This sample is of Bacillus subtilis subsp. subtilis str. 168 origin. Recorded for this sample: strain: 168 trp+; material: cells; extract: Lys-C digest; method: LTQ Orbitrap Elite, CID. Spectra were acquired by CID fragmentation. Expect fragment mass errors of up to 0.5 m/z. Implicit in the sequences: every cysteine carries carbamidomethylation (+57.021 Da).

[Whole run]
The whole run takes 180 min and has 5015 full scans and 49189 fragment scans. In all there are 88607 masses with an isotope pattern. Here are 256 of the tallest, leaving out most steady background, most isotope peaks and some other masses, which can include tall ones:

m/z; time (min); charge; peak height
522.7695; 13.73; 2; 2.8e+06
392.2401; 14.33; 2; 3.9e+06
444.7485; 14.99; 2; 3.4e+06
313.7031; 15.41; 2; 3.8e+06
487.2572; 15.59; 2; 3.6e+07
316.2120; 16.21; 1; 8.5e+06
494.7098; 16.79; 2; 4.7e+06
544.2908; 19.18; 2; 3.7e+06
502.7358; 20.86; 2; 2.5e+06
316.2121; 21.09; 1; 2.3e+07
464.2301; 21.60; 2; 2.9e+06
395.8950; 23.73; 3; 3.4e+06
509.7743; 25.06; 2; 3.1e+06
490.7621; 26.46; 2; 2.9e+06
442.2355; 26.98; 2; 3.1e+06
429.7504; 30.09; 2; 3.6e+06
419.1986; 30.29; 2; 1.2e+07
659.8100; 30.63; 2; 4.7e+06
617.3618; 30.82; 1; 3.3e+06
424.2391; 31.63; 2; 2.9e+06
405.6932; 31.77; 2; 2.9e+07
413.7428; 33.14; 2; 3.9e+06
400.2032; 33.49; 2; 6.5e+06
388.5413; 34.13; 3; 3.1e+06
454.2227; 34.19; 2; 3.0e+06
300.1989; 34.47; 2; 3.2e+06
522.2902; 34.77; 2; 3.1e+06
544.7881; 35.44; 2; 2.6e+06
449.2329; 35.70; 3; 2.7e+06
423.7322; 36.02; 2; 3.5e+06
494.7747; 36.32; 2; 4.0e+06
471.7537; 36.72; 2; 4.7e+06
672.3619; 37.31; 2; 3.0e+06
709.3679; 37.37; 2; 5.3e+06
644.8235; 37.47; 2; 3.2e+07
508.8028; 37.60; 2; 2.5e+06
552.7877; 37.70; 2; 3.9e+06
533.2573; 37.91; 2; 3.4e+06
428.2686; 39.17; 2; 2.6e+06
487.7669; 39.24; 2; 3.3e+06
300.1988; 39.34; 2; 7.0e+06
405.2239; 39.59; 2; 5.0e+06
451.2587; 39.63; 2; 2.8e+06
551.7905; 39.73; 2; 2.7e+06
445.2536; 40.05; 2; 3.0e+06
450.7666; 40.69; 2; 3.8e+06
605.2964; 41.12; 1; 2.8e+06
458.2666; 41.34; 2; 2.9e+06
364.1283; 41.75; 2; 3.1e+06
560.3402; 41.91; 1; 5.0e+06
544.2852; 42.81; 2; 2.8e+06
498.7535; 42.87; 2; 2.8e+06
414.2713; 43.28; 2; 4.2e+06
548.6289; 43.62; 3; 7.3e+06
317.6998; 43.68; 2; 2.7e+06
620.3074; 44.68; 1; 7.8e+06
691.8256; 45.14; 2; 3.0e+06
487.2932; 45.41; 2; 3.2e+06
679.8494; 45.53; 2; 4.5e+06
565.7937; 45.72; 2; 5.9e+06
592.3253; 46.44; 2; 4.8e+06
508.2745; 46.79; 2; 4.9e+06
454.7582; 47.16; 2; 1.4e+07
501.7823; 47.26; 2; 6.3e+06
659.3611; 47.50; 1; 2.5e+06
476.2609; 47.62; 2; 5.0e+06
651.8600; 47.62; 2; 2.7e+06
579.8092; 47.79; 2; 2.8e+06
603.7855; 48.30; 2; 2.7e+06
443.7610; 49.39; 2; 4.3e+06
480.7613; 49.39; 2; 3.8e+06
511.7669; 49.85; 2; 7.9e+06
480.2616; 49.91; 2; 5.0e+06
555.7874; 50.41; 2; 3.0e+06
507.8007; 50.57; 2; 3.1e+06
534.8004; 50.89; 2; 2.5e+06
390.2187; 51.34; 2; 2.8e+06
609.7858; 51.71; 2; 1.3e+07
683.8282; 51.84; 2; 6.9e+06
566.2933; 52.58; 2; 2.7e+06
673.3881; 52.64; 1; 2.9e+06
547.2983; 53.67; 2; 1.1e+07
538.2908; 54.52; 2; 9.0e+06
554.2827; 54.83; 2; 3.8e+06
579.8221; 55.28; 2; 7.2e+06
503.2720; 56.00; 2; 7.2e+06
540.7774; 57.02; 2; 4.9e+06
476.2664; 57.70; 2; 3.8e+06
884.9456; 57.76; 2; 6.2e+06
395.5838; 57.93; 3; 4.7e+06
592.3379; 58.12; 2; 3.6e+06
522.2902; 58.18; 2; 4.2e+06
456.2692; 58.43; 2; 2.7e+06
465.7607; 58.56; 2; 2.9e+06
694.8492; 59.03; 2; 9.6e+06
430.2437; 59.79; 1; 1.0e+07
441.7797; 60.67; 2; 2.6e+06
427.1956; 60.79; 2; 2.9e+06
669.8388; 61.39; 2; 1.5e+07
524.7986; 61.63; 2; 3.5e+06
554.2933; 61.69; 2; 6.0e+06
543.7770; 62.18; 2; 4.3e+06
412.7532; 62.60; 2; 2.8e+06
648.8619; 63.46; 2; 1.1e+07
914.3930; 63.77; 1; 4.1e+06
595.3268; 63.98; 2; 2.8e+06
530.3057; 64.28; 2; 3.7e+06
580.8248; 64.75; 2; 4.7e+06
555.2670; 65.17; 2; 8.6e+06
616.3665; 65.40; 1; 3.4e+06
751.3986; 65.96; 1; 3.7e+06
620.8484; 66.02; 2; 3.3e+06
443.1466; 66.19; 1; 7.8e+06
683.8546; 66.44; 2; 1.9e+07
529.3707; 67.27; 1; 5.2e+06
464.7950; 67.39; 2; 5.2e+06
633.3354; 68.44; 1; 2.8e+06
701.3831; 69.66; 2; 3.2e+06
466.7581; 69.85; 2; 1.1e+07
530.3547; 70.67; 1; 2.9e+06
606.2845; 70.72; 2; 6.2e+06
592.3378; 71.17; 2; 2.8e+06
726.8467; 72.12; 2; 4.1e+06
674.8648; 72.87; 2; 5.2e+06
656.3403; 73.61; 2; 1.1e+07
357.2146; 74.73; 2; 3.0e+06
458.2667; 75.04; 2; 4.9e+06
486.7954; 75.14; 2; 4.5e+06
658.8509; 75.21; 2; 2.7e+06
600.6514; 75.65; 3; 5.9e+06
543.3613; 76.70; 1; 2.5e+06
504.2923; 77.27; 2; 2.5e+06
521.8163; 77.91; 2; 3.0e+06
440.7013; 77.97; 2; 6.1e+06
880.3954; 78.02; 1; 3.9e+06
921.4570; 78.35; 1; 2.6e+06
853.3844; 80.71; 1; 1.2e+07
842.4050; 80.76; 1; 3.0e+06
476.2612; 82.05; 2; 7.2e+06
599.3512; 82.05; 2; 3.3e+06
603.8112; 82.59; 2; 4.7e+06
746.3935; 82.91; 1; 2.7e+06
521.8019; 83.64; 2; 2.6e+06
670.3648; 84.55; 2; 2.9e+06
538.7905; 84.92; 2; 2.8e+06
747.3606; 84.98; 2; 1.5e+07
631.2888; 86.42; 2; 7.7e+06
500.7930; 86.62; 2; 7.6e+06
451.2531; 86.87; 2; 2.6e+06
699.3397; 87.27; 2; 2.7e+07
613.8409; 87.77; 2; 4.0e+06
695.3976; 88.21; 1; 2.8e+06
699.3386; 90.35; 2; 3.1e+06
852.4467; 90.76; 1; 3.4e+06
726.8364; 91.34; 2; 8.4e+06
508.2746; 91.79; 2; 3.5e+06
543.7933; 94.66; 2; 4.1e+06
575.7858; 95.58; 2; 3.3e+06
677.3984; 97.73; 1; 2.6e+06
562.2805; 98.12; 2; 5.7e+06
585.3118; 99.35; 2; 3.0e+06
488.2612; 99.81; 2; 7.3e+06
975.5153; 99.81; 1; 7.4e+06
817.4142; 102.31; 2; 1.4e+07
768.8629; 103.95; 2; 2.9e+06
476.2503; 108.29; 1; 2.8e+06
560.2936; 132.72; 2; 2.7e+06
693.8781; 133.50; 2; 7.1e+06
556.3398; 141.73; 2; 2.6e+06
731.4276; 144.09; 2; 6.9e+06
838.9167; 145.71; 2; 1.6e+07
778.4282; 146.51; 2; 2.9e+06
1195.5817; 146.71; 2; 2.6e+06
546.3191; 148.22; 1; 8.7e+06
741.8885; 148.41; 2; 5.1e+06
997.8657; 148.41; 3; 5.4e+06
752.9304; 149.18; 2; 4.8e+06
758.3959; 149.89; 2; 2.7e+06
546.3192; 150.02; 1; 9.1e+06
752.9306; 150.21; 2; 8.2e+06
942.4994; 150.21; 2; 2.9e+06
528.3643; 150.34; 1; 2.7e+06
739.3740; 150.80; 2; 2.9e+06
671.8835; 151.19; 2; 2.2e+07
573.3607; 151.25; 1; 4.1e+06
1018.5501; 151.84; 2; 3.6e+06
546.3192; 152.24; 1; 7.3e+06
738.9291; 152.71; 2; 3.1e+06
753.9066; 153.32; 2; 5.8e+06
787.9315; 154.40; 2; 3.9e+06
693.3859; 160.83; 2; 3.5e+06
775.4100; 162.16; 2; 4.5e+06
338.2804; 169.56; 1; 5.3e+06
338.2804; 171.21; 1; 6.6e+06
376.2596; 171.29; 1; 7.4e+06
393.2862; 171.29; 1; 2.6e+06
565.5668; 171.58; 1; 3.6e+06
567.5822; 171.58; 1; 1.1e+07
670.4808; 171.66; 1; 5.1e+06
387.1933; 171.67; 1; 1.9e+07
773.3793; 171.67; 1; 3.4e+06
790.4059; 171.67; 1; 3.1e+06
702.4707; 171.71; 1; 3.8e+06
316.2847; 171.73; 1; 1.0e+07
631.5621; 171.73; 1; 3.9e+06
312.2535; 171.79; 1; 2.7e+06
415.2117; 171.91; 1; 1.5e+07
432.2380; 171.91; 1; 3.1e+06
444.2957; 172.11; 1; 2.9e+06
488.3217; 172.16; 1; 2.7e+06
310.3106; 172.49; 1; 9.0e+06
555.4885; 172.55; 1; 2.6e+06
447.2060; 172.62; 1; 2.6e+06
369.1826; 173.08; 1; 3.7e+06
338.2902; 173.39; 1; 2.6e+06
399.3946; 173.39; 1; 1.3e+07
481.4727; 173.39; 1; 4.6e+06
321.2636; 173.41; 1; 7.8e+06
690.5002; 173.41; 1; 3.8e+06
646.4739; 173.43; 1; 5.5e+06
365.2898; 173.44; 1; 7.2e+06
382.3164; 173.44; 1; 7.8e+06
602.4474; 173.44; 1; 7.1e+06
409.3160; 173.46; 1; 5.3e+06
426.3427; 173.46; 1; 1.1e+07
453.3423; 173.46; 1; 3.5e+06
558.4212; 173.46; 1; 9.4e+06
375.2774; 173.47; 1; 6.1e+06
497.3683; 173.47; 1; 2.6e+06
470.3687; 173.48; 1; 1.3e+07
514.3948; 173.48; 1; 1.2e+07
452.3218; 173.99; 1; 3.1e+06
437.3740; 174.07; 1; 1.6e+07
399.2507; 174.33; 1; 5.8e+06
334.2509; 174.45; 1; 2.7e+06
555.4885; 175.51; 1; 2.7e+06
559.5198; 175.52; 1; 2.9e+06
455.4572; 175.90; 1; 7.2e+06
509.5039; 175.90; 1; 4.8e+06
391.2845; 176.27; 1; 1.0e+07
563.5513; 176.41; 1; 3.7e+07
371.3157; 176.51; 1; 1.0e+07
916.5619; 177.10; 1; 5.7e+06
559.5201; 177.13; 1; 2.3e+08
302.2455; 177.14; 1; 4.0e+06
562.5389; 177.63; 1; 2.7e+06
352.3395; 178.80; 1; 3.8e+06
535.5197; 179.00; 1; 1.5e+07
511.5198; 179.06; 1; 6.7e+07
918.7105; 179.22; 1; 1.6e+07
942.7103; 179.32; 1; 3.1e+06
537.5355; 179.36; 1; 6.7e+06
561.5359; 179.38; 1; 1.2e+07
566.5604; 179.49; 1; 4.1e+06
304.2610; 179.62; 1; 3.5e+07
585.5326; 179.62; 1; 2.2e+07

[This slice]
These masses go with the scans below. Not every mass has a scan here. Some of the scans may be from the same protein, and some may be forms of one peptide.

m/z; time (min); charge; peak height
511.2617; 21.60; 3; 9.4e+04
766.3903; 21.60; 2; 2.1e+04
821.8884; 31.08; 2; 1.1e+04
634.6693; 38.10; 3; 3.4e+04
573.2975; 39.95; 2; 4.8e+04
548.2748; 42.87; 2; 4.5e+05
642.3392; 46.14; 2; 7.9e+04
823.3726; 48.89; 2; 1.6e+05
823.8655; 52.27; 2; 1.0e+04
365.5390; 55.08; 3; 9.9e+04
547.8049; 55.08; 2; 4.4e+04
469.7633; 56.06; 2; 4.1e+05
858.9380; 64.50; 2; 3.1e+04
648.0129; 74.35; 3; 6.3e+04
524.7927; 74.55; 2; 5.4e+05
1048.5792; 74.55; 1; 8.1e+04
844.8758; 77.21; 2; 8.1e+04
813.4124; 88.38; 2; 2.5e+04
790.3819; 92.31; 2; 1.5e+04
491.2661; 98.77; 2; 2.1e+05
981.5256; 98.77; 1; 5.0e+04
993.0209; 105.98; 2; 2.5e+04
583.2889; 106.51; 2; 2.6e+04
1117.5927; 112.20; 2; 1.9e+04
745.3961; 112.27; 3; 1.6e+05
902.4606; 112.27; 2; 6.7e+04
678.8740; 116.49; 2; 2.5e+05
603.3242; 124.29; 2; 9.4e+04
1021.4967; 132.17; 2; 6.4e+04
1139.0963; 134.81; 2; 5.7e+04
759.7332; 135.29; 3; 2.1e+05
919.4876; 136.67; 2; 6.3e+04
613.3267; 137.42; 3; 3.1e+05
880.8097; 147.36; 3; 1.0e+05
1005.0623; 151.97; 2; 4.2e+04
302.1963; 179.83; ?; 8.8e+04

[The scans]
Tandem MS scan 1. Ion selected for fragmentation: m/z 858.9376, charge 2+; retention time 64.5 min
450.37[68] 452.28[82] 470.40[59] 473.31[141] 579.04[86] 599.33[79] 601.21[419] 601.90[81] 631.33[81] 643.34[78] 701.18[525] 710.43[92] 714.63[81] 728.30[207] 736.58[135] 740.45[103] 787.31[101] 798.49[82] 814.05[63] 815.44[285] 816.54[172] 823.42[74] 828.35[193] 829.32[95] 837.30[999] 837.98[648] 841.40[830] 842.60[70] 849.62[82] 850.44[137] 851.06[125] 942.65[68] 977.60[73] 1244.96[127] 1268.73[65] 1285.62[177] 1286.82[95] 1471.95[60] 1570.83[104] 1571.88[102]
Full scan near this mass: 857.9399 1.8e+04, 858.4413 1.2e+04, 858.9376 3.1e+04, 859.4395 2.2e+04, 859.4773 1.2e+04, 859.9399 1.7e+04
Proposed peptide: [+43.0058]-TGDRPGITTSQQWVK (confidence 0.80); alternatively something unlisted (confidence 0.20)
Annotated peaks:
- 841.40: b8
- 701.18: y12++
- 1285.62: b12
- 473.31: b4
- 736.58: b13++
- 1570.83: b14
- 740.45: b7
- 1571.88: b14 iso1
- 787.31: y14++
- 599.33: a6
- 643.34: b12++
- 823.42: b8-H2O
- 977.60: y8
- 842.60: b8 iso1
- 942.65: b9
- 1268.73: b12-NH3
- 1471.95: b13

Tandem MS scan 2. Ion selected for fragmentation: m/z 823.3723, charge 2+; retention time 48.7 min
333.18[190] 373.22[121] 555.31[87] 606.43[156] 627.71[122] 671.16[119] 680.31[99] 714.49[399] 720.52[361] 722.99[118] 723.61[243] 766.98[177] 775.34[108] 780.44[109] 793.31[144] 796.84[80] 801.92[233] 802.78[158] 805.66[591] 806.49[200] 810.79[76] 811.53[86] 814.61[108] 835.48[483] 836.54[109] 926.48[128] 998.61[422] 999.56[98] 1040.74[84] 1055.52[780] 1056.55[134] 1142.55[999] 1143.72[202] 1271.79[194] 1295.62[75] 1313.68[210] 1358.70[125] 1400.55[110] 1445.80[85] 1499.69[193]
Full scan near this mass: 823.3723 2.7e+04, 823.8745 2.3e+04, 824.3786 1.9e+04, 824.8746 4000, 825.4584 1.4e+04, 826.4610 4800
Proposed peptide: ISSSESGYDNCISVK (confidence 0.99)
Annotated peaks:
- 1142.55: y10
- 1055.52: y9
- 835.48: y7
- 998.61: y8
- 714.49: y13-H2O++
- 720.52: y6
- 723.61: y13++
- 1313.68: b12
- 1143.72: y10 iso1
- 1271.79: y11
- 1499.69: b14
- 333.18: y3
- 766.98: y14++
- 606.43: y5
- 793.31: b8-H2O
- 1056.55: y9 iso1
- 926.48: b9
- 1358.70: y12
- 1400.55: b13
- 836.54: y7 iso1
- 814.61: prec-H2O++
- 999.56: y8 iso1
- 811.53: b8
- 1445.80: y13
- 1040.74: b10
- 1295.62: b12-H2O

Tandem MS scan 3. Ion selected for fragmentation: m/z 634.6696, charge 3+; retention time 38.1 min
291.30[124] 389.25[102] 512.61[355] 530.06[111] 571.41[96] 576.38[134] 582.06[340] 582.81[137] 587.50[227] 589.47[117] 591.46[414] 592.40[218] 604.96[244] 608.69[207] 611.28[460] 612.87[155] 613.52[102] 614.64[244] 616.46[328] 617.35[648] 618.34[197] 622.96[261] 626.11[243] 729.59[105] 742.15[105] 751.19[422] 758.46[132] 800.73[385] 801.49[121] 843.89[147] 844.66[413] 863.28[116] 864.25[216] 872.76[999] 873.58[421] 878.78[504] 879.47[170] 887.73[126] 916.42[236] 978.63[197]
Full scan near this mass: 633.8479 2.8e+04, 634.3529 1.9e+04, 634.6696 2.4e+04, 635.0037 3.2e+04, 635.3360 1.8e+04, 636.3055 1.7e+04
Proposed peptide: ASGSVNREQEDIVKIEK (confidence 0.99)
Annotated peaks:
- 872.76: y15++
- 878.78: b16++
- 611.28: y16+++
- 751.19: y12++
- 844.66: y7
- 800.73: y13++
- 582.06: y15+++
- 616.46: y5
- 916.42: y16++
- 587.50: b11++
- 843.89: y14++
- 530.06: b10++
- 729.59: y6
- 389.25: y3

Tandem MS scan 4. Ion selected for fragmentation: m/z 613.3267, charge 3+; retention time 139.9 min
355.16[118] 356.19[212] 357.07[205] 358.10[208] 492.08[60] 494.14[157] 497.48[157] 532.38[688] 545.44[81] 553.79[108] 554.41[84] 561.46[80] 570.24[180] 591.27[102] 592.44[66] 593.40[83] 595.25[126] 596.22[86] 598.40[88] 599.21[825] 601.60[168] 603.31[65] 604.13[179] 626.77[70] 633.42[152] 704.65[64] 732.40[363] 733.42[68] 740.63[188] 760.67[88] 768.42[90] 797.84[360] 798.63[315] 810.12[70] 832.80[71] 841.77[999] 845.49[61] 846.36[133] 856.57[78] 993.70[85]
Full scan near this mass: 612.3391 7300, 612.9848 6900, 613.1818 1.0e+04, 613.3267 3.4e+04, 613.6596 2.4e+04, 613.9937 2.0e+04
Proposed peptide: [+43.0058]-ISDDIIRHIVVKEEE (confidence 0.85); alternatively something unlisted (confidence 0.15)
Annotated peaks:
- 841.77: y14++
- 532.38: y13+++
- 732.40: y6
- 797.84: y13++
- 740.63: y12++
- 570.24: y9++ or b5-NH3
- 494.14: y12+++
- 497.48: b8++
- 633.42: y5
- 846.36: b14++
- 553.79: b9++
- 993.70: b8
- 856.57: b7
- 626.77: y10++
- 733.42: y6 iso1
- 603.31: b10++
- 845.49: y7
- 492.08: y8++

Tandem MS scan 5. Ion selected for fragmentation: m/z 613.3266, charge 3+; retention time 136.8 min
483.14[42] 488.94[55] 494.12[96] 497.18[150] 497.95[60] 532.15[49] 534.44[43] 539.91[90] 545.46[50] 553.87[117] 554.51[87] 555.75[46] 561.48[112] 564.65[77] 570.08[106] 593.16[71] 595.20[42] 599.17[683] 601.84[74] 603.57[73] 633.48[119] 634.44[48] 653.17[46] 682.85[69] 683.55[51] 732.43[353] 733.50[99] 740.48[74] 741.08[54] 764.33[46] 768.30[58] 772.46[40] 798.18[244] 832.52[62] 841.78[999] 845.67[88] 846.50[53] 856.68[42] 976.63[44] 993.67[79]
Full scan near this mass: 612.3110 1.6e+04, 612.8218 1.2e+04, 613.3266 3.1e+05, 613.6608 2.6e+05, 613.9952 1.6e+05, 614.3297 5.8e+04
Same precursor as scan 4, but 3 min earlier. Shared peaks include that scan's b9++, b10++, y5, y6, y7, y12+++, y13++ and y14++.
Proposed peptide: [+43.0058]-ISDDIIRHIVVKEEE (confidence 0.85); alternatively something unlisted (confidence 0.15)
Annotated peaks:
- 841.78: y14++
- 732.43: y6
- 798.18: y13++
- 497.18: b8++
- 633.48: y5
- 553.87: b9++
- 570.08: y9++
- 733.50: y6 iso1
- 494.12: y12+++
- 845.67: y7
- 993.67: b8
- 603.57: b10++
- 846.50: y7 iso1
- 634.44: y5 iso1
- 653.17: b11++
- 534.44: y4
- 856.68: b7

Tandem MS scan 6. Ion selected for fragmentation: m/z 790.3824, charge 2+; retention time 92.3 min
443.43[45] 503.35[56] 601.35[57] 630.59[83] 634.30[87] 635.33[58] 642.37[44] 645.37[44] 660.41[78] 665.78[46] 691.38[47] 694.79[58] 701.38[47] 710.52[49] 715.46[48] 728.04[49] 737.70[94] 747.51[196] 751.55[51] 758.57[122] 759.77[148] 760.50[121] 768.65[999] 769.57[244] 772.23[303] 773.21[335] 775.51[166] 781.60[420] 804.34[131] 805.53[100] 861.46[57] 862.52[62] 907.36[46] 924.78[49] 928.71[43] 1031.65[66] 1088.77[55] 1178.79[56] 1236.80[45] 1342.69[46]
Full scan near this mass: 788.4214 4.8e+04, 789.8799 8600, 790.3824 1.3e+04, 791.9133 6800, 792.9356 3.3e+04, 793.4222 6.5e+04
Proposed peptide: unknown

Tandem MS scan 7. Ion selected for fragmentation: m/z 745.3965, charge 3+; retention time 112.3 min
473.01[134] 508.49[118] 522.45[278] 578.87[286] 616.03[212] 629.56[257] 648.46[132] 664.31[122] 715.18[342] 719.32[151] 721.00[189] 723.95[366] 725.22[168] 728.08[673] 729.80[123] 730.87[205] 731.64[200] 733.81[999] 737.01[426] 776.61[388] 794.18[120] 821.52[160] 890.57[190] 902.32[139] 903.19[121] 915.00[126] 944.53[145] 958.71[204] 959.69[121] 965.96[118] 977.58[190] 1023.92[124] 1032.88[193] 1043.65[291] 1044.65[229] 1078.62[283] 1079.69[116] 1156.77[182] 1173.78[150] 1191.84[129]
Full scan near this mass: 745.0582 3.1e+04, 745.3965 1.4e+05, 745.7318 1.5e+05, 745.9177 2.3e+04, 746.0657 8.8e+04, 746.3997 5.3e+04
Proposed peptide: AVIERFNNVLTSNGAEITGTK (confidence 0.99)
Annotated peaks:
- 776.61: y8
- 1043.65: b9
- 578.87: b10++
- 1078.62: y11
- 522.45: b9++
- 629.56: b11++
- 1032.88: y19++
- 890.57: y9
- 977.58: y10
- 721.00: b13-H2O++
- 1156.77: b10
- 944.53: b8
- 473.01: b8++
- 648.46: y6
- 1191.84: y12
- 915.00: b17++
- 794.18: b15++
- 1079.69: y11 iso1

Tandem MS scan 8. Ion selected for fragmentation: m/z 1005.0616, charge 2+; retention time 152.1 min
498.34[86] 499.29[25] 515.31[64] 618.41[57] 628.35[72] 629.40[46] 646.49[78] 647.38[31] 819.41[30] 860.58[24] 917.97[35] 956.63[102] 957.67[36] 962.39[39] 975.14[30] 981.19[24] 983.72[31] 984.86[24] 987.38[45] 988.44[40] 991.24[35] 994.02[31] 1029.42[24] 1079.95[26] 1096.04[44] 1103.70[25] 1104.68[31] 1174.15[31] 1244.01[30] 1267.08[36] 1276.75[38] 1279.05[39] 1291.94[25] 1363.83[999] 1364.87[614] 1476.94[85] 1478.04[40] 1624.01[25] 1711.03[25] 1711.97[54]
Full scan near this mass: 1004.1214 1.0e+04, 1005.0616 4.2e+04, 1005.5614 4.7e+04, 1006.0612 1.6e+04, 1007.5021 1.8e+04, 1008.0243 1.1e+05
Proposed peptide: QGISFIPYFPLASGLLTGK (confidence 0.90)
Annotated peaks:
- 1363.83: y13
- 1364.87: y13 iso1
- 956.63: y10
- 1476.94: y14
- 646.49: b6
- 628.35: b6-H2O
- 515.31: b5-H2O
- 618.41: a6
- 1478.04: y14 iso1
- 957.67: y10 iso1
- 647.38: b6 iso1
- 1103.70: y11
- 1624.01: y15
- 1711.03: y16

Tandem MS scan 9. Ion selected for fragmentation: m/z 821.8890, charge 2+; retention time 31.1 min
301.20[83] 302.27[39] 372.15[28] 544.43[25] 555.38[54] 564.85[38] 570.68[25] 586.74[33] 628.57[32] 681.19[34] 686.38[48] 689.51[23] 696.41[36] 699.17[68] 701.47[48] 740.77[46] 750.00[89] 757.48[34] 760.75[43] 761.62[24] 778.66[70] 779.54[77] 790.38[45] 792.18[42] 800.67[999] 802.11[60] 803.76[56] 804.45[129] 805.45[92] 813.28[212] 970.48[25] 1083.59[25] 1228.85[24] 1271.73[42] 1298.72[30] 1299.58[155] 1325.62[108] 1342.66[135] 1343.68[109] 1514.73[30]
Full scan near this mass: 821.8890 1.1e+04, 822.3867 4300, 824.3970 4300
Proposed peptide: [+43.0058]-TPGREDAAEETAAPGK (confidence 0.85); alternatively something unlisted (confidence 0.15)
Annotated peaks:
- 1342.66: b13
- 1343.68: b13 iso1
- 1325.62: b13-NH3
- 750.00: y15++
- 301.20: y3
- 699.17: b6
- 701.47: y14++
- 1271.73: b12
- 681.19: b6-H2O
- 372.15: y4
- 544.43: y6
- 970.48: b9

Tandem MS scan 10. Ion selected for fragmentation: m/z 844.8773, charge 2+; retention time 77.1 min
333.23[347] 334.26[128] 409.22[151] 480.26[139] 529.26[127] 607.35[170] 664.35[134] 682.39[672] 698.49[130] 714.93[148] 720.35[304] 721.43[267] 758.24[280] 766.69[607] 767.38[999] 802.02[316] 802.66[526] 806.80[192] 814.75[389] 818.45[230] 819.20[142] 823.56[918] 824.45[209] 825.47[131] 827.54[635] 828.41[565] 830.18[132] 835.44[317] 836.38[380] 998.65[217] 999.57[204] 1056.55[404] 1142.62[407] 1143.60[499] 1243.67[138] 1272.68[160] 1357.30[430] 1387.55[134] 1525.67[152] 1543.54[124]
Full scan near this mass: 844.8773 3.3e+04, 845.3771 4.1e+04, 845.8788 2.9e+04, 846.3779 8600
Against scan 2, this peptide measures about 43.01 Da heavier. The peaks in common include that scan's y3, y6, y7, y8, y10 and y14++.
Proposed peptide: [+43.0058]-ISSSESGYDNCISVK (confidence 0.85); alternatively something unlisted (confidence 0.15)
Annotated peaks:
- 766.69: y14++
- 1142.62: y10
- 333.23: y3
- 835.44: y7
- 720.35: y6
- 818.45: y7-NH3
- 998.65: y8
- 1525.67: b14-NH3
- 409.22: y7-H2O++
- 1243.67: b11
- 529.26: b5-H2O

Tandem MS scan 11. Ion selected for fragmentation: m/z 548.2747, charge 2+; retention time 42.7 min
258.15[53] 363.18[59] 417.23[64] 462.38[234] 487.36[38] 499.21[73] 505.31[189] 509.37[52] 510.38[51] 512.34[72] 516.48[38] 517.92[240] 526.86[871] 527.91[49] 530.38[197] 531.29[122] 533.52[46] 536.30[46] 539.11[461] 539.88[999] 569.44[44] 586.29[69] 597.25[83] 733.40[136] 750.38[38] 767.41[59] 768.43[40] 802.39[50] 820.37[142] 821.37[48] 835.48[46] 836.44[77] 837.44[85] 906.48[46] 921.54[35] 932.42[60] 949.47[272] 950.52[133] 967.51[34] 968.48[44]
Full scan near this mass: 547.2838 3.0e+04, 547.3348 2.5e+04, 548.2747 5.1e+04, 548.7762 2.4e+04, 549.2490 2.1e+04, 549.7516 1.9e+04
Proposed peptide: [+43.0058]-ERGISFSEK (confidence 0.85); alternatively something unlisted (confidence 0.15)
Annotated peaks:
- 539.11: prec-H2O++
- 949.47: b8
- 462.38: y8++
- 820.37: b7
- 733.40: b6
- 950.52: b8 iso1
- 597.25: y5
- 499.21: b4
- 586.29: b5
- 932.42: b8-NH3
- 363.18: y3
- 767.41: y7
- 258.15: y2-H2O
- 802.39: b7-H2O
- 821.37: b7 iso1
- 906.48: y8-NH3
- 750.38: y7-NH3
- 921.54: a8

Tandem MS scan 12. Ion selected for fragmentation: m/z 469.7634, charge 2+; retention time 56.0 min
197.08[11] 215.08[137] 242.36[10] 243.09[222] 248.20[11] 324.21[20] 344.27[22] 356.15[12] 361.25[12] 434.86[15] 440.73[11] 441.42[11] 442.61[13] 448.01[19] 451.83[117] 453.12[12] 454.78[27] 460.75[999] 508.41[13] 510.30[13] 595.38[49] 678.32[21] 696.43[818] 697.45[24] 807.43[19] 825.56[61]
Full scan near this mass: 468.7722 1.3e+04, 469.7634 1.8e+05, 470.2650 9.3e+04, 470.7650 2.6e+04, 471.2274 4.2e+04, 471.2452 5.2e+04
Proposed peptide: LETSFITK (confidence 0.99)
Annotated peaks:
- 460.75: prec-H2O++
- 696.43: y6
- 243.09: b2
- 215.08: a2
- 825.56: y7
- 595.38: y5
- 697.45: y6 iso1
- 678.32: y6-H2O
- 361.25: y3
- 248.20: y2

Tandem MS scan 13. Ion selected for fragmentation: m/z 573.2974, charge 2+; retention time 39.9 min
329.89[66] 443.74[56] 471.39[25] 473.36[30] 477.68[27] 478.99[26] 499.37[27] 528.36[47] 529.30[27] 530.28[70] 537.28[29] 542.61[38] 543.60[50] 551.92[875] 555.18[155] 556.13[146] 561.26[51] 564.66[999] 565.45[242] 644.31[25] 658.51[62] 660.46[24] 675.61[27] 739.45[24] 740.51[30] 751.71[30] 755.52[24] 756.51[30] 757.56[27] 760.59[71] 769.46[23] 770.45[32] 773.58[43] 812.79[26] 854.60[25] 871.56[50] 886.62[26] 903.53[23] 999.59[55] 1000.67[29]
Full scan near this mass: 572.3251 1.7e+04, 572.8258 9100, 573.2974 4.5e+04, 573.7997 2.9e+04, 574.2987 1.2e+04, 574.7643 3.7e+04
Proposed peptide: [+43.0058]-SEIDRLNQK (confidence 0.85); alternatively something unlisted (confidence 0.15)
Annotated peaks:
- 564.66: prec-H2O++
- 658.51: y5
- 999.59: b8
- 871.56: b7
- 773.58: y6
- 756.51: y6-NH3
- 740.51: b6-NH3
- 1000.67: b8 iso1
- 886.62: y7
- 644.31: b5
- 854.60: b7-NH3
- 755.52: y6-H2O
- 739.45: b6-H2O

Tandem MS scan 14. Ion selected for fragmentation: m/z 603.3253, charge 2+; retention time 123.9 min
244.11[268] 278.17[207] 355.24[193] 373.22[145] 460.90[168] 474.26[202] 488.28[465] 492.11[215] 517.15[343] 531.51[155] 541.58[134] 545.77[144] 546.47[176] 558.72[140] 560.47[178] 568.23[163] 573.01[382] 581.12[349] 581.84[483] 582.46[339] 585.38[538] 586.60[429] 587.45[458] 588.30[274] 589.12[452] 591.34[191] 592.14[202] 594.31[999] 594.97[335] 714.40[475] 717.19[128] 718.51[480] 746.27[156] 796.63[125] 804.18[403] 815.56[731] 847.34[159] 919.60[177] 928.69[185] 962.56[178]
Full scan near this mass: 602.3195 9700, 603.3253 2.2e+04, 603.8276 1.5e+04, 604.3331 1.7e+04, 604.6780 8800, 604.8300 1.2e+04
Proposed peptide: [+43.0058]-AYITLLDEPK (confidence 0.80); alternatively something unlisted (confidence 0.20)
Annotated peaks:
- 594.31: prec-H2O++
- 815.56: y7
- 718.51: b6
- 714.40: y6
- 488.28: y4
- 587.45: b5-H2O
- 244.11: y2
- 492.11: b4
- 278.17: b2
- 474.26: b4-H2O
- 355.24: y3-H2O
- 928.69: y8
- 962.56: b8
- 546.47: y9++
- 373.22: y3 or b3-H2O

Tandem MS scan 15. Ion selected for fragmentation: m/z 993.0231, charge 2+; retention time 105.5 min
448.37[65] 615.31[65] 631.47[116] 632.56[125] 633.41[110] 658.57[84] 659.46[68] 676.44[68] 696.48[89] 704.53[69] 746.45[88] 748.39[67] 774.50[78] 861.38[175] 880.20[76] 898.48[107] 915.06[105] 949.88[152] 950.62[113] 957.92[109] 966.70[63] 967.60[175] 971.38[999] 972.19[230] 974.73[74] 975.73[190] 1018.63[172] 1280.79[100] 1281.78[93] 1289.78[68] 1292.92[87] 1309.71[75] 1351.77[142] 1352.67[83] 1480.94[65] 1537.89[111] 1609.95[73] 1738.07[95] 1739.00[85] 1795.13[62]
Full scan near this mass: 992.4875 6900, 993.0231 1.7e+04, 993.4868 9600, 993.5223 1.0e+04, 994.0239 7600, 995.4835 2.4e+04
Proposed peptide: [+43.0058]-IVGRAGVGVDNIDIDEATK (confidence 0.40); alternatively something unlisted (confidence 0.60)
Annotated peaks:
- 967.60: b10
- 1018.63: y9
- 950.62: b10-NH3
- 1537.89: b15
- 915.06: y18++
- 1738.07: b17
- 696.48: b7
- 1739.00: b17 iso1
- 774.50: y7-NH3
- 1309.71: b13
- 676.44: y6
- 1289.78: y12
- 448.37: y4

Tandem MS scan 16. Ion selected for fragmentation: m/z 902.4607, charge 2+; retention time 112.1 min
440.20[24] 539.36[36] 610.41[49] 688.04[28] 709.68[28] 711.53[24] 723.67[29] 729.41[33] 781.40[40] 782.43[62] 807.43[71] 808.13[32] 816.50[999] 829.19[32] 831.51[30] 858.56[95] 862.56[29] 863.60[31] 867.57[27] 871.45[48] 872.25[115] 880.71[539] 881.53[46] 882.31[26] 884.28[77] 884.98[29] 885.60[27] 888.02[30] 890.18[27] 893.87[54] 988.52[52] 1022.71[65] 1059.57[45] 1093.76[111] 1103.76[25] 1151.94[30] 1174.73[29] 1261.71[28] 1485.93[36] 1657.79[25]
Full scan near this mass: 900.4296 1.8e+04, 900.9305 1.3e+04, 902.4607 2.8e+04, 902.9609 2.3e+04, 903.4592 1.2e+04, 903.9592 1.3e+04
Proposed peptide: [+43.0058]-EPVQDVAIQYEGTIAK (confidence 0.40); alternatively something unlisted (confidence 0.60)
Annotated peaks:
- 816.50: y15++
- 1093.76: y10
- 1022.71: y9
- 782.43: b7
- 781.40: y7
- 1174.73: y11-H2O
- 867.57: a8
- 1657.79: b15
- 711.53: b6

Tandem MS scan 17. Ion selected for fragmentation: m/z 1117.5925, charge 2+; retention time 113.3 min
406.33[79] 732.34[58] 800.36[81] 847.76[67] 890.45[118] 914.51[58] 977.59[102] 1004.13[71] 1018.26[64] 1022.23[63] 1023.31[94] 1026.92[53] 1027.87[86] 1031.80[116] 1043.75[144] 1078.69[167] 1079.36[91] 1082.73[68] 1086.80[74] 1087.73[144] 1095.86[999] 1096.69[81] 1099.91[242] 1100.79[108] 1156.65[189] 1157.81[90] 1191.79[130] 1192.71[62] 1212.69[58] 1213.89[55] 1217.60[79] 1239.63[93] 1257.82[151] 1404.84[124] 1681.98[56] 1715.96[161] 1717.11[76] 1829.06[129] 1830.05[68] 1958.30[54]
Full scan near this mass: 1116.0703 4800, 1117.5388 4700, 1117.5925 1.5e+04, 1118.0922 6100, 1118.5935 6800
Same neutral mass as scan 7, in a different charge state. Recurring here: scan 7's b9, b10, y9, y10, y11 and y12.
Proposed peptide: AVIERFNNVLTSNGAEITGTK (confidence 0.90)
Annotated peaks:
- 1156.65: b10
- 1078.69: y11
- 1715.96: b16
- 1257.82: b11
- 1043.75: b9
- 1191.79: y12
- 1829.06: b17
- 1404.84: y14
- 890.45: y9
- 977.59: y10
- 1157.81: b10 iso1
- 406.33: y4
- 1717.11: b16 iso1
- 1830.05: b17 iso1
- 1192.71: y12 iso1

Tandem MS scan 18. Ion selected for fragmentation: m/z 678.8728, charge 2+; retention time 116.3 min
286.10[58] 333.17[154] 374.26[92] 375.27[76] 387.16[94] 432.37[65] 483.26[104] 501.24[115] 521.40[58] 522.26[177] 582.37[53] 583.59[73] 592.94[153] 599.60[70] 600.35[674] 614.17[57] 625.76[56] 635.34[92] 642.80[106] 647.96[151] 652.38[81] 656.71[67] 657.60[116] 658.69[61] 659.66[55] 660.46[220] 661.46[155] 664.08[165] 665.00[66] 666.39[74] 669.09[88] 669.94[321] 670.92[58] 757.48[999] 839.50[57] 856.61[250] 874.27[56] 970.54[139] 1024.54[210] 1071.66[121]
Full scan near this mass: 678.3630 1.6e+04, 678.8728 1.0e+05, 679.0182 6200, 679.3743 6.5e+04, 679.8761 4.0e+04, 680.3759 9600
Proposed peptide: [+43.0058]-ELTNVPDIVSVK (confidence 0.85); alternatively something unlisted (confidence 0.15)
Annotated peaks:
- 757.48: y7
- 600.35: b5
- 669.94: prec-H2O++
- 856.61: y8
- 660.46: y6
- 1024.54: b9
- 333.17: y3
- 592.94: y11++
- 970.54: y9
- 1071.66: y10
- 501.24: b4
- 483.26: b4-H2O
- 387.16: b3
- 432.37: y4
- 286.10: b2
- 839.50: y8-NH3
- 582.37: b5-H2O

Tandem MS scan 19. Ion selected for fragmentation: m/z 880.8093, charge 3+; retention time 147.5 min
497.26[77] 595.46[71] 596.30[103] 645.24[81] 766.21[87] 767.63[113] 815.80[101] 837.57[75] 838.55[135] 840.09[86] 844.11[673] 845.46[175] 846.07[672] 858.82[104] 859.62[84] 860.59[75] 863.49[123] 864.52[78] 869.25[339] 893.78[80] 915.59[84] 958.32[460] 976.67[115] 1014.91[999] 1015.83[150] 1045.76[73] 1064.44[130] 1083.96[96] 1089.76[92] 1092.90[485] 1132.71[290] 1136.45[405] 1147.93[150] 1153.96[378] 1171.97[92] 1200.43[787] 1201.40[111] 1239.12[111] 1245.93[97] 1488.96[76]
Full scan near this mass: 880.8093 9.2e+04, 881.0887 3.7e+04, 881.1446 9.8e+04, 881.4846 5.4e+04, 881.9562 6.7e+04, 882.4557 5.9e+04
Proposed peptide: QLGASGVLEVGNNIQAIFGPRSDGLK (confidence 0.99)
Annotated peaks:
- 1014.91: y19++
- 1200.43: y24++
- 844.11: y16++
- 1092.90: y21++
- 958.32: y18++
- 1136.45: y22++
- 838.55: b9-NH3 or y25+++
- 1064.44: y20++
- 976.67: y9
- 767.63: b16-H2O++
- 1239.12: b25-NH3++ or b25-H2O++
- 596.30: b7-NH3 or y17+++
- 815.80: y15++
- 1171.97: y23++
- 1089.76: y10
- 645.24: y12++
- 893.78: y17++
- 497.26: b6-NH3
- 837.57: b9-H2O
- 595.46: b7-H2O

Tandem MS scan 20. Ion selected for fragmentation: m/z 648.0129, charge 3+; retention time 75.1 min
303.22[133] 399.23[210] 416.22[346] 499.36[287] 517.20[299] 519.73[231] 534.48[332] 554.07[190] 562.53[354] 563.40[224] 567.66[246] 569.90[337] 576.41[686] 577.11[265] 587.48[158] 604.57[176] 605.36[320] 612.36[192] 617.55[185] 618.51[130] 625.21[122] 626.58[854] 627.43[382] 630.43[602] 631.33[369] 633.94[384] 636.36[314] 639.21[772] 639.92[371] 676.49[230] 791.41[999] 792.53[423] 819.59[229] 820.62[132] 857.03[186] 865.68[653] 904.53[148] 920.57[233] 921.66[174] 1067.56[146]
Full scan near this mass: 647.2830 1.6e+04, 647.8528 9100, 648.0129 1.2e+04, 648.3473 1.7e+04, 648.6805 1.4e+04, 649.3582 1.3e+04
Proposed peptide: IVGRAGVGVDNIDIDEATK (confidence 0.90)
Annotated peaks:
- 791.41: y7
- 576.41: b12++
- 865.68: y17++
- 792.53: y7 iso1
- 633.94: b13++
- 636.36: b7-NH3 or y12-H2O++
- 567.66: y10++ or b12-H2O++
- 519.73: b11++
- 676.49: y6
- 904.53: y8

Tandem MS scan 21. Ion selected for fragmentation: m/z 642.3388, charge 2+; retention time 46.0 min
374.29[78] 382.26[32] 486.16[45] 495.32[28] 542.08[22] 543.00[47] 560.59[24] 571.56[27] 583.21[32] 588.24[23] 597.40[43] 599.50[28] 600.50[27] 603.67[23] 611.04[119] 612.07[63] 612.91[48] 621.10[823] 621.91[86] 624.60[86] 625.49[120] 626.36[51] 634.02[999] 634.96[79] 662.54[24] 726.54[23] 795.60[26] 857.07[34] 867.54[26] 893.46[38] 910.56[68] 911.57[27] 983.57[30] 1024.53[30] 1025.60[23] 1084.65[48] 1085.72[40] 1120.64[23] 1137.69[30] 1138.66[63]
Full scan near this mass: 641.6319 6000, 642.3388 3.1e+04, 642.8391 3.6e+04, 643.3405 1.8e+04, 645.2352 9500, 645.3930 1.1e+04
Proposed peptide: [+43.0058]-RPEQLQDNLK (confidence 0.85); alternatively something unlisted (confidence 0.15)
Annotated peaks:
- 374.29: y3
- 910.56: b7
- 1084.65: y9
- 543.00: y9++
- 1085.72: y9 iso1
- 893.46: b7-NH3
- 1024.53: b8
- 1137.69: b9
- 911.57: b7 iso1
- 795.60: b6
- 1120.64: b9-NH3
- 1025.60: b8 iso1

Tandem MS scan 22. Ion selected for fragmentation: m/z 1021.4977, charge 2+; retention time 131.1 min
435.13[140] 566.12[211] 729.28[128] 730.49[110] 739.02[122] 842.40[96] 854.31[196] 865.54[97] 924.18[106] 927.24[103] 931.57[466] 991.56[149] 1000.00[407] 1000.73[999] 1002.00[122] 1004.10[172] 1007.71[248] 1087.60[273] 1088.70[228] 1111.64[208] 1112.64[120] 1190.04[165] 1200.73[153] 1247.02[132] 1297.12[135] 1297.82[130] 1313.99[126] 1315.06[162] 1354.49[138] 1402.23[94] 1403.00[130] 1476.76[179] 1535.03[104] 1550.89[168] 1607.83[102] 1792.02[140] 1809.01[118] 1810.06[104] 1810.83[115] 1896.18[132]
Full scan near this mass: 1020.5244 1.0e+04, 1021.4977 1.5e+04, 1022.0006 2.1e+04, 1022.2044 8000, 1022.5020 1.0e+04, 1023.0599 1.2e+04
Proposed peptide: [+43.0058]-YEVMYIIRPNIDEESK (confidence 0.90)
Annotated peaks:
- 931.57: y8
- 1087.60: y9
- 1088.70: y9 iso1
- 566.12: b4
- 1111.64: b8
- 854.31: y14++
- 1476.76: y12
- 1550.89: b12
- 1200.73: y10
- 435.13: b3
- 1792.02: b14-NH3
- 1896.18: b15
- 729.28: b5
- 1313.99: y11
- 739.02: y12++
- 1112.64: b8 iso1
- 1809.01: b14
- 1810.06: b14 iso1
- 1607.83: y13
- 842.40: b6

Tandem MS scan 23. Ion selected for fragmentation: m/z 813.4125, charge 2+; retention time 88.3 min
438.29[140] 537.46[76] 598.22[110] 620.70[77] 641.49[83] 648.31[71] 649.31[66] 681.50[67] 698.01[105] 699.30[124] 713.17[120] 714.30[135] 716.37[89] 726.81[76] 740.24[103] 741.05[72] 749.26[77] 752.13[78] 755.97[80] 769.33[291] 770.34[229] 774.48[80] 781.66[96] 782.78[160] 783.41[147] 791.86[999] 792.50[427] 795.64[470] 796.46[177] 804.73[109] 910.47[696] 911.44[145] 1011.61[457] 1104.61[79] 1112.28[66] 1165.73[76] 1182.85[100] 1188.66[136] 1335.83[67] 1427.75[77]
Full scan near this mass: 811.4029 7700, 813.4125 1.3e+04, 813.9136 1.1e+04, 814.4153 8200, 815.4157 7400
Proposed peptide: AQDEK[+43.0058]TPVYIFGSK (confidence 0.50); alternatively [+43.0058]-AQDEKTPVYIFGSK (confidence 0.35)
Annotated peaks, taking the likeliest candidate:
- 910.47: y8
- 1011.61: y9
- 911.44: y8 iso1
- 438.29: y4
- 1188.66: b10
- 714.30: y6 or y12++
- 699.30: b6-NH3
- 598.22: b5-NH3
- 804.73: prec-H2O++
- 1182.85: y10
- 716.37: b6
- 1165.73: y10-NH3
- 1335.83: b11

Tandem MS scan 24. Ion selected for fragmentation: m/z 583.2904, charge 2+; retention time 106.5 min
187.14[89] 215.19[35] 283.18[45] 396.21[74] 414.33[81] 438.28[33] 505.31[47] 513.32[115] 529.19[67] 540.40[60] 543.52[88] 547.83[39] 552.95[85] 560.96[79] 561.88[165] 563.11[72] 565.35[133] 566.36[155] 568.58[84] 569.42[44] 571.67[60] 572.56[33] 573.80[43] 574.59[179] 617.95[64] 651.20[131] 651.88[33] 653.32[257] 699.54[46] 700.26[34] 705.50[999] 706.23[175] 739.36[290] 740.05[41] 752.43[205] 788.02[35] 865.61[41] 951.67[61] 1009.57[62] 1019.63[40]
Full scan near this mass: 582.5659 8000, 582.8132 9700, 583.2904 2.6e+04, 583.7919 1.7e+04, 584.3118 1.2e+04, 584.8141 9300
Proposed peptide: [+43.0058]-IGSLVSQCMK (confidence 0.85); alternatively something unlisted (confidence 0.15)
Annotated peaks:
- 653.32: y5
- 752.43: y6
- 574.59: prec-H2O++
- 566.36: y4
- 513.32: b5
- 414.33: b4
- 396.21: b4-H2O
- 1009.57: y9
- 505.31: y9++
- 283.18: b3-H2O
- 865.61: y7
- 1019.63: b9
- 438.28: y3

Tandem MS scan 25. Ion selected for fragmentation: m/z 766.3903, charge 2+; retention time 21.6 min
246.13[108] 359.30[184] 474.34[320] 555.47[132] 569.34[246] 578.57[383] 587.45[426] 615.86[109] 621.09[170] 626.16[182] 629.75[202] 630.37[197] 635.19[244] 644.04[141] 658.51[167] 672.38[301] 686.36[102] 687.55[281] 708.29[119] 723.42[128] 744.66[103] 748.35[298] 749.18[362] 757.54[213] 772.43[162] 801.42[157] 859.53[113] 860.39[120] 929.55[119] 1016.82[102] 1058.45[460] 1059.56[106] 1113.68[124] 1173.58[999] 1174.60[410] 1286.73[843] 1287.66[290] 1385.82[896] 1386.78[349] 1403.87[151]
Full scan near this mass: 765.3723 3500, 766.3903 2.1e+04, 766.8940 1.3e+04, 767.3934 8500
Compared with scan 3, the neutral mass is about 370.22 Da lighter. The peaks in common include that scan's b11++. Shifted by that mass, divided by the ion's charge: that scan's y5 to 246.13 (y2 here), y6 to 359.30 (y3 here), y7 to 474.34 (y4 here), y15++ to 687.55 (y12++ here).
Proposed peptide: ASGSVNREQEDIVK (confidence 0.99)
Annotated peaks:
- 1173.58: b11
- 1385.82: b13
- 1286.73: b12
- 1058.45: b10
- 587.45: b11++
- 1174.60: b11 iso1
- 1386.78: b13 iso1
- 474.34: y4
- 672.38: b7
- 1287.66: b12 iso1
- 687.55: y12++
- 757.54: prec-H2O++
- 359.30: y3
- 801.42: b8
- 644.04: b12++
- 1113.68: y9-NH3
- 860.39: y7
- 929.55: b9
- 246.13: y2
- 1059.56: b10 iso1

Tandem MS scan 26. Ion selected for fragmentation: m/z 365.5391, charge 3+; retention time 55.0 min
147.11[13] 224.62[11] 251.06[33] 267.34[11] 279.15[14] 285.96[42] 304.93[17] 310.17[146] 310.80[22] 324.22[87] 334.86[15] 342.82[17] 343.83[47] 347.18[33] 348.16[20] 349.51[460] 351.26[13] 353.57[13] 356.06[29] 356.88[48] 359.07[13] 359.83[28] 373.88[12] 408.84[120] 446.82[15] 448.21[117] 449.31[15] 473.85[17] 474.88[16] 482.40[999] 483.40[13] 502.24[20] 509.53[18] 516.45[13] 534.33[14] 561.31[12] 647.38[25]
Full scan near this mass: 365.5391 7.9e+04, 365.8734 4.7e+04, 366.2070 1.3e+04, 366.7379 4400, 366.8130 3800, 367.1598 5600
Proposed peptide: MFRVLVSDK (confidence 0.99)
Annotated peaks:
- 482.40: y8++
- 349.51: y3
- 448.21: y4
- 324.22: b5++
- 251.06: a2
- 359.83: prec-H2O+++
- 647.38: b5
- 449.31: y4 iso1

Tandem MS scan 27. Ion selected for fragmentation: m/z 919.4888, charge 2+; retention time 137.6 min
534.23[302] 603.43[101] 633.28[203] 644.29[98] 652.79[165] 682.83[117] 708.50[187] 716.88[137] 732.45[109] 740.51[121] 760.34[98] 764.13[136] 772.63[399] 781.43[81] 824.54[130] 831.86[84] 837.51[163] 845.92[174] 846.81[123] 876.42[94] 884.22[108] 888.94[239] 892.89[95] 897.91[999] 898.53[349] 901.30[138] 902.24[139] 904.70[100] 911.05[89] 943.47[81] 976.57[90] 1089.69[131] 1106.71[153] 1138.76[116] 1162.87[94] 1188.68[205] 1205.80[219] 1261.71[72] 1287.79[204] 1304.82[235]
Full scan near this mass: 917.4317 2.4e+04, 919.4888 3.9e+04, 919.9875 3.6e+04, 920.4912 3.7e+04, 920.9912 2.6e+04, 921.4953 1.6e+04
Same neutral mass as scan 4, at another charge, but 2 min earlier. Recurring here: scan 4's y5, y6 and y12++.
Proposed peptide: [+43.0058]-ISDDIIRHIVVKEEE (confidence 0.75); alternatively something unlisted (confidence 0.25)
Annotated peaks:
- 772.63: b13-H2O++
- 534.23: y4
- 1304.82: b11
- 1205.80: b10
- 1188.68: b10-NH3
- 1287.79: b11-NH3
- 633.28: y5
- 1106.71: b9
- 1089.69: b9-NH3
- 740.51: y12++
- 1138.76: y9
- 732.45: y6
- 976.57: b8-NH3

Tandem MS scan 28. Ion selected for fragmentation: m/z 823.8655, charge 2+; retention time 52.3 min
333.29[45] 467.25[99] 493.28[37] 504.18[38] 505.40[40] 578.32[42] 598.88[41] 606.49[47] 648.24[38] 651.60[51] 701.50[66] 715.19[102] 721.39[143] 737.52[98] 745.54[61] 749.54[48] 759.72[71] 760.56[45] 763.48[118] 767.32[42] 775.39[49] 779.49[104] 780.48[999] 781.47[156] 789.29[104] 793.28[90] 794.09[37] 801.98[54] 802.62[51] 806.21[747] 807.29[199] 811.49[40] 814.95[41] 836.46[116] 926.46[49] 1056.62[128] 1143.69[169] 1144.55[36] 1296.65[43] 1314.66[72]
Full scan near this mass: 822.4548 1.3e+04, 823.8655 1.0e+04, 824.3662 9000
Relative to scan 2, this peptide measures about 0.99 Da heavier. Recurring here: that scan's b8, b9, y3 and y5.
Proposed peptide: ISSSESGYDN[+0.9840]CISVK (confidence 0.98)
Annotated peaks:
- 1143.69: y10
- 721.39: y6
- 1056.62: y9
- 836.46: y7
- 715.19: y13-H2O++
- 1314.66: b12
- 926.46: b9
- 606.49: y5
- 333.29: y3
- 1296.65: b12-H2O
- 814.95: prec-H2O++
- 811.49: b8
- 504.18: b5
- 648.24: b7
- 1144.55: y10 iso1

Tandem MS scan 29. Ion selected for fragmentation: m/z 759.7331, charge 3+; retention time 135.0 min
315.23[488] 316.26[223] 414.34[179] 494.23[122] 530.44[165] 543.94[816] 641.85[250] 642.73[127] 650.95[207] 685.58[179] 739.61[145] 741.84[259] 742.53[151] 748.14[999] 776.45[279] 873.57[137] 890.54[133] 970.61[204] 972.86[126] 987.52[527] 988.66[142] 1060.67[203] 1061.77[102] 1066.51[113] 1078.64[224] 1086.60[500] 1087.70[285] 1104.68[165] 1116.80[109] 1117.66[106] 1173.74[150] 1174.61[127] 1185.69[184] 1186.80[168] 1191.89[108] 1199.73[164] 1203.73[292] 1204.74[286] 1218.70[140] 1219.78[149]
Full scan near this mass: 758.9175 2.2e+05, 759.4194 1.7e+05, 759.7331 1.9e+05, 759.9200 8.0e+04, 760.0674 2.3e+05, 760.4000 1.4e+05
Proposed peptide: [+43.0058]-AVIERFNNVLTSNGAEITGTK (confidence 0.35); alternatively something unlisted (confidence 0.65)
Annotated peaks:
- 543.94: b9++
- 987.52: b8
- 1086.60: b9
- 1087.70: b9 iso1
- 776.45: y8
- 641.85: b11-H2O++
- 1078.64: y11
- 650.95: b11++
- 685.58: b12-H2O++
- 1199.73: b10
- 988.66: b8 iso1
- 873.57: b7
- 890.54: y9
- 494.23: b8++
- 1066.51: b20++

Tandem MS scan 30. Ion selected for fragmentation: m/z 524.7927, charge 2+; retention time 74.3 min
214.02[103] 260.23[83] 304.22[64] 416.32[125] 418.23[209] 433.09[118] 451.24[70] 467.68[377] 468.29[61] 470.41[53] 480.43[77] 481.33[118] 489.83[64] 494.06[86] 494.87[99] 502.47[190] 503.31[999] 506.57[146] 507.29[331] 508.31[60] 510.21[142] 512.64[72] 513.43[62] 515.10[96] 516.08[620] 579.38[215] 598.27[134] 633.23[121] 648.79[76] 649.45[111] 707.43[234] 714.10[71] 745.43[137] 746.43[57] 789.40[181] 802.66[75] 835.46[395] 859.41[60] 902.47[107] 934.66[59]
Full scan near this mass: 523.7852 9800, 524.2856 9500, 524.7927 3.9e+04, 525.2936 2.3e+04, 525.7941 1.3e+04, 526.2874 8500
Proposed peptide: [+43.0058]-AVQQYGVLK (confidence 0.85); alternatively something unlisted (confidence 0.15)
Annotated peaks:
- 516.08: prec-H2O++
- 835.46: y7
- 467.68: y8++
- 707.43: y6
- 579.38: y5
- 418.23: y7++
- 789.40: b7
- 416.32: y4
- 633.23: b5
- 902.47: b8
- 214.02: b2
- 260.23: y2
- 934.66: y8
- 470.41: b4

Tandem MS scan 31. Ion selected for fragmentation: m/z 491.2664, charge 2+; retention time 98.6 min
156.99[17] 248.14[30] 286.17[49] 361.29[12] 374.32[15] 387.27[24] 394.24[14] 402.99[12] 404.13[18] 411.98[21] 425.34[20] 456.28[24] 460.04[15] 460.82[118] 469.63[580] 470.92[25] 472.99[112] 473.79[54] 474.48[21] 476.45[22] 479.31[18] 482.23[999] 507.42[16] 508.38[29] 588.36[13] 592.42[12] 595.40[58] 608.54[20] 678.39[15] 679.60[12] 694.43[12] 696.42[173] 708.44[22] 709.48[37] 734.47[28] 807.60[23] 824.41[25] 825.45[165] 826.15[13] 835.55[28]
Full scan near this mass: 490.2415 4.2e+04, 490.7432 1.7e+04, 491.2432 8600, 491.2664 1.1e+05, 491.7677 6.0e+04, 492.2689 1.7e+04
Relative to scan 12, the neutral mass is about 43.01 Da heavier. Recurring here: scan 12's y2, y3, y5, y6 and y7. Moved by the same mass: scan 12's b2 to 286.17.
Proposed peptide: [+43.0058]-LETSFITK (confidence 0.85); alternatively something unlisted (confidence 0.15)
Annotated peaks:
- 482.23: prec-H2O++
- 696.42: y6
- 825.45: y7
- 595.40: y5
- 286.17: b2
- 248.14: y2
- 508.38: y4
- 734.47: b6
- 835.55: b7
- 456.28: b4-H2O
- 387.27: b3
- 361.29: y3

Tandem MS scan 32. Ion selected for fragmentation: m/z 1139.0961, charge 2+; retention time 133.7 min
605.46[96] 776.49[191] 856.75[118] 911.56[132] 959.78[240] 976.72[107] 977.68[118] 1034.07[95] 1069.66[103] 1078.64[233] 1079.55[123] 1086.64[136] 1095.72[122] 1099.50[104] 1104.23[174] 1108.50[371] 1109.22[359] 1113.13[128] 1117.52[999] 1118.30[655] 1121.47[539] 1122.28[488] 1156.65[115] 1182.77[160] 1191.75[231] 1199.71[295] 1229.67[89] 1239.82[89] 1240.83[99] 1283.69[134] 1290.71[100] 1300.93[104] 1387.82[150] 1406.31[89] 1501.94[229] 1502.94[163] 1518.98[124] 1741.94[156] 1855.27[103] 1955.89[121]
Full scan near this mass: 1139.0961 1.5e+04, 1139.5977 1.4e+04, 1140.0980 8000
Proposed peptide: [+43.0058]-AVIERFNNVLTSNGAEITGTK (confidence 0.35); alternatively something unlisted (confidence 0.65)
Annotated peaks:
- 1199.71: b10
- 1078.64: y11
- 1191.75: y12
- 1501.94: b13
- 776.49: y8
- 1502.94: b13 iso1
- 1182.77: b10-NH3
- 1741.94: b16-NH3
- 1387.82: b12
- 1086.64: b9
- 1283.69: b11-NH3
- 911.56: y17++
- 1518.98: y15
- 1079.55: y11 iso1
- 977.68: y10
- 1300.93: b11
- 1069.66: b9-NH3
- 1290.71: y13

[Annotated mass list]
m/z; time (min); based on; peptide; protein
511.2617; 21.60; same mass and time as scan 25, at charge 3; ASGSVNREQEDIVK; ptsG
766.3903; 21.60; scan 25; ASGSVNREQEDIVK; ptsG
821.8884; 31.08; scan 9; [+43.0058]-TPGREDAAEETAAPGK; ptsG
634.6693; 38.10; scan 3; ASGSVNREQEDIVKIEK; ptsG
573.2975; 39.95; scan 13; [+43.0058]-SEIDRLNQK; ylxF
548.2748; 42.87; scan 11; [+43.0058]-ERGISFSEK; serA
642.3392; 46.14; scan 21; [+43.0058]-RPEQLQDNLK; yccK
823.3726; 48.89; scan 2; ISSSESGYDNCISVK; serA
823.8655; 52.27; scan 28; ISSSESGYDN[+0.9840]CISVK; serA
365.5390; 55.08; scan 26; MFRVLVSDK; serA
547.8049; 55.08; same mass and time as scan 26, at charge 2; MFRVLVSDK; serA
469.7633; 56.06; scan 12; LETSFITK; serA
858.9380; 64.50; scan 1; [+43.0058]-TGDRPGITTSQQWVK (uncertain); rbgA, if the peptide is right
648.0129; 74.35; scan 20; IVGRAGVGVDNIDIDEATK; serA
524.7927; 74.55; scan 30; [+43.0058]-AVQQYGVLK; yukJ
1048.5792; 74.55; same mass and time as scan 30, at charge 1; [+43.0058]-AVQQYGVLK; yukJ
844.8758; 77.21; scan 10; [+43.0058]-ISSSESGYDNCISVK; serA
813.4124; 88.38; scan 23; AQDEK[+43.0058]TPVYIFGSK (site uncertain); yukJ
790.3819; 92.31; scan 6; unknown; -
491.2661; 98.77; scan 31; [+43.0058]-LETSFITK; serA
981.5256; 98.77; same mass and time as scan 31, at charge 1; [+43.0058]-LETSFITK; serA
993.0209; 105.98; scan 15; [+43.0058]-IVGRAGVGVDNIDIDEATK (only a guess); serA, if the peptide is right
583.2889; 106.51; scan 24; [+43.0058]-IGSLVSQCMK; serA
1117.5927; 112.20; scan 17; AVIERFNNVLTSNGAEITGTK; rpsF
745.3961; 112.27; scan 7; AVIERFNNVLTSNGAEITGTK; rpsF
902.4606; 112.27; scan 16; [+43.0058]-EPVQDVAIQYEGTIAK (only a guess); serA, if the peptide is right
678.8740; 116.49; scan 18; [+43.0058]-ELTNVPDIVSVK; serA
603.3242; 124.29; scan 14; [+43.0058]-AYITLLDEPK (uncertain); trpS, if the peptide is right
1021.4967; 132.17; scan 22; [+43.0058]-YEVMYIIRPNIDEESK; rpsF
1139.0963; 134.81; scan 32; [+43.0058]-AVIERFNNVLTSNGAEITGTK (only a guess); rpsF, if the peptide is right
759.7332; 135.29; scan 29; [+43.0058]-AVIERFNNVLTSNGAEITGTK (only a guess); rpsF, if the peptide is right
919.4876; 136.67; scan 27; [+43.0058]-ISDDIIRHIVVKEEE (uncertain); rpsF, if the peptide is right
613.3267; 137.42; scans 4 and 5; [+43.0058]-ISDDIIRHIVVKEEE; rpsF
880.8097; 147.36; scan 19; QLGASGVLEVGNNIQAIFGPRSDGLK; ptsG
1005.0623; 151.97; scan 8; QGISFIPYFPLASGLLTGK; yccK
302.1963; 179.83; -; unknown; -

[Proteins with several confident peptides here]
- Scans 2, 10, 11, 12, 18, 20, 24, 26, 28 and 31: 7 peptides of D-3-phosphoglycerate dehydrogenase (serA, P35136). These scans cover residues 1-9, 65-83, 332-341, 358-365, 391-414 and 509-520 of its 525 residues. Scans 15 and 16 may belong here too.
- Scans 3, 9, 19 and 25: 4 peptides of PTS system glucose-specific EIICBA component (ptsG, P20166). These scans cover residues 419-434, 482-507 and 683-699 of its 699 residues.
- Scans 4, 5, 7, 17 and 22: 3 peptides of Small ribosomal subunit protein bS6 (rpsF, P21468). These scans cover residues 4-19, 21-41 and 81-95 of its 95 residues. Scans 27, 29 and 32 may belong here too.
- Scans 8 and 21: 2 peptides of Uncharacterized oxidoreductase YccK (yccK, P46905). These scans cover residues 198-216 and 282-291 of its 310 residues.
- Scans 23 and 30: 2 peptides of Uncharacterized protein YukJ (yukJ, C0SPB1). These scans cover residues 2-10 and 127-140 of its 225 residues.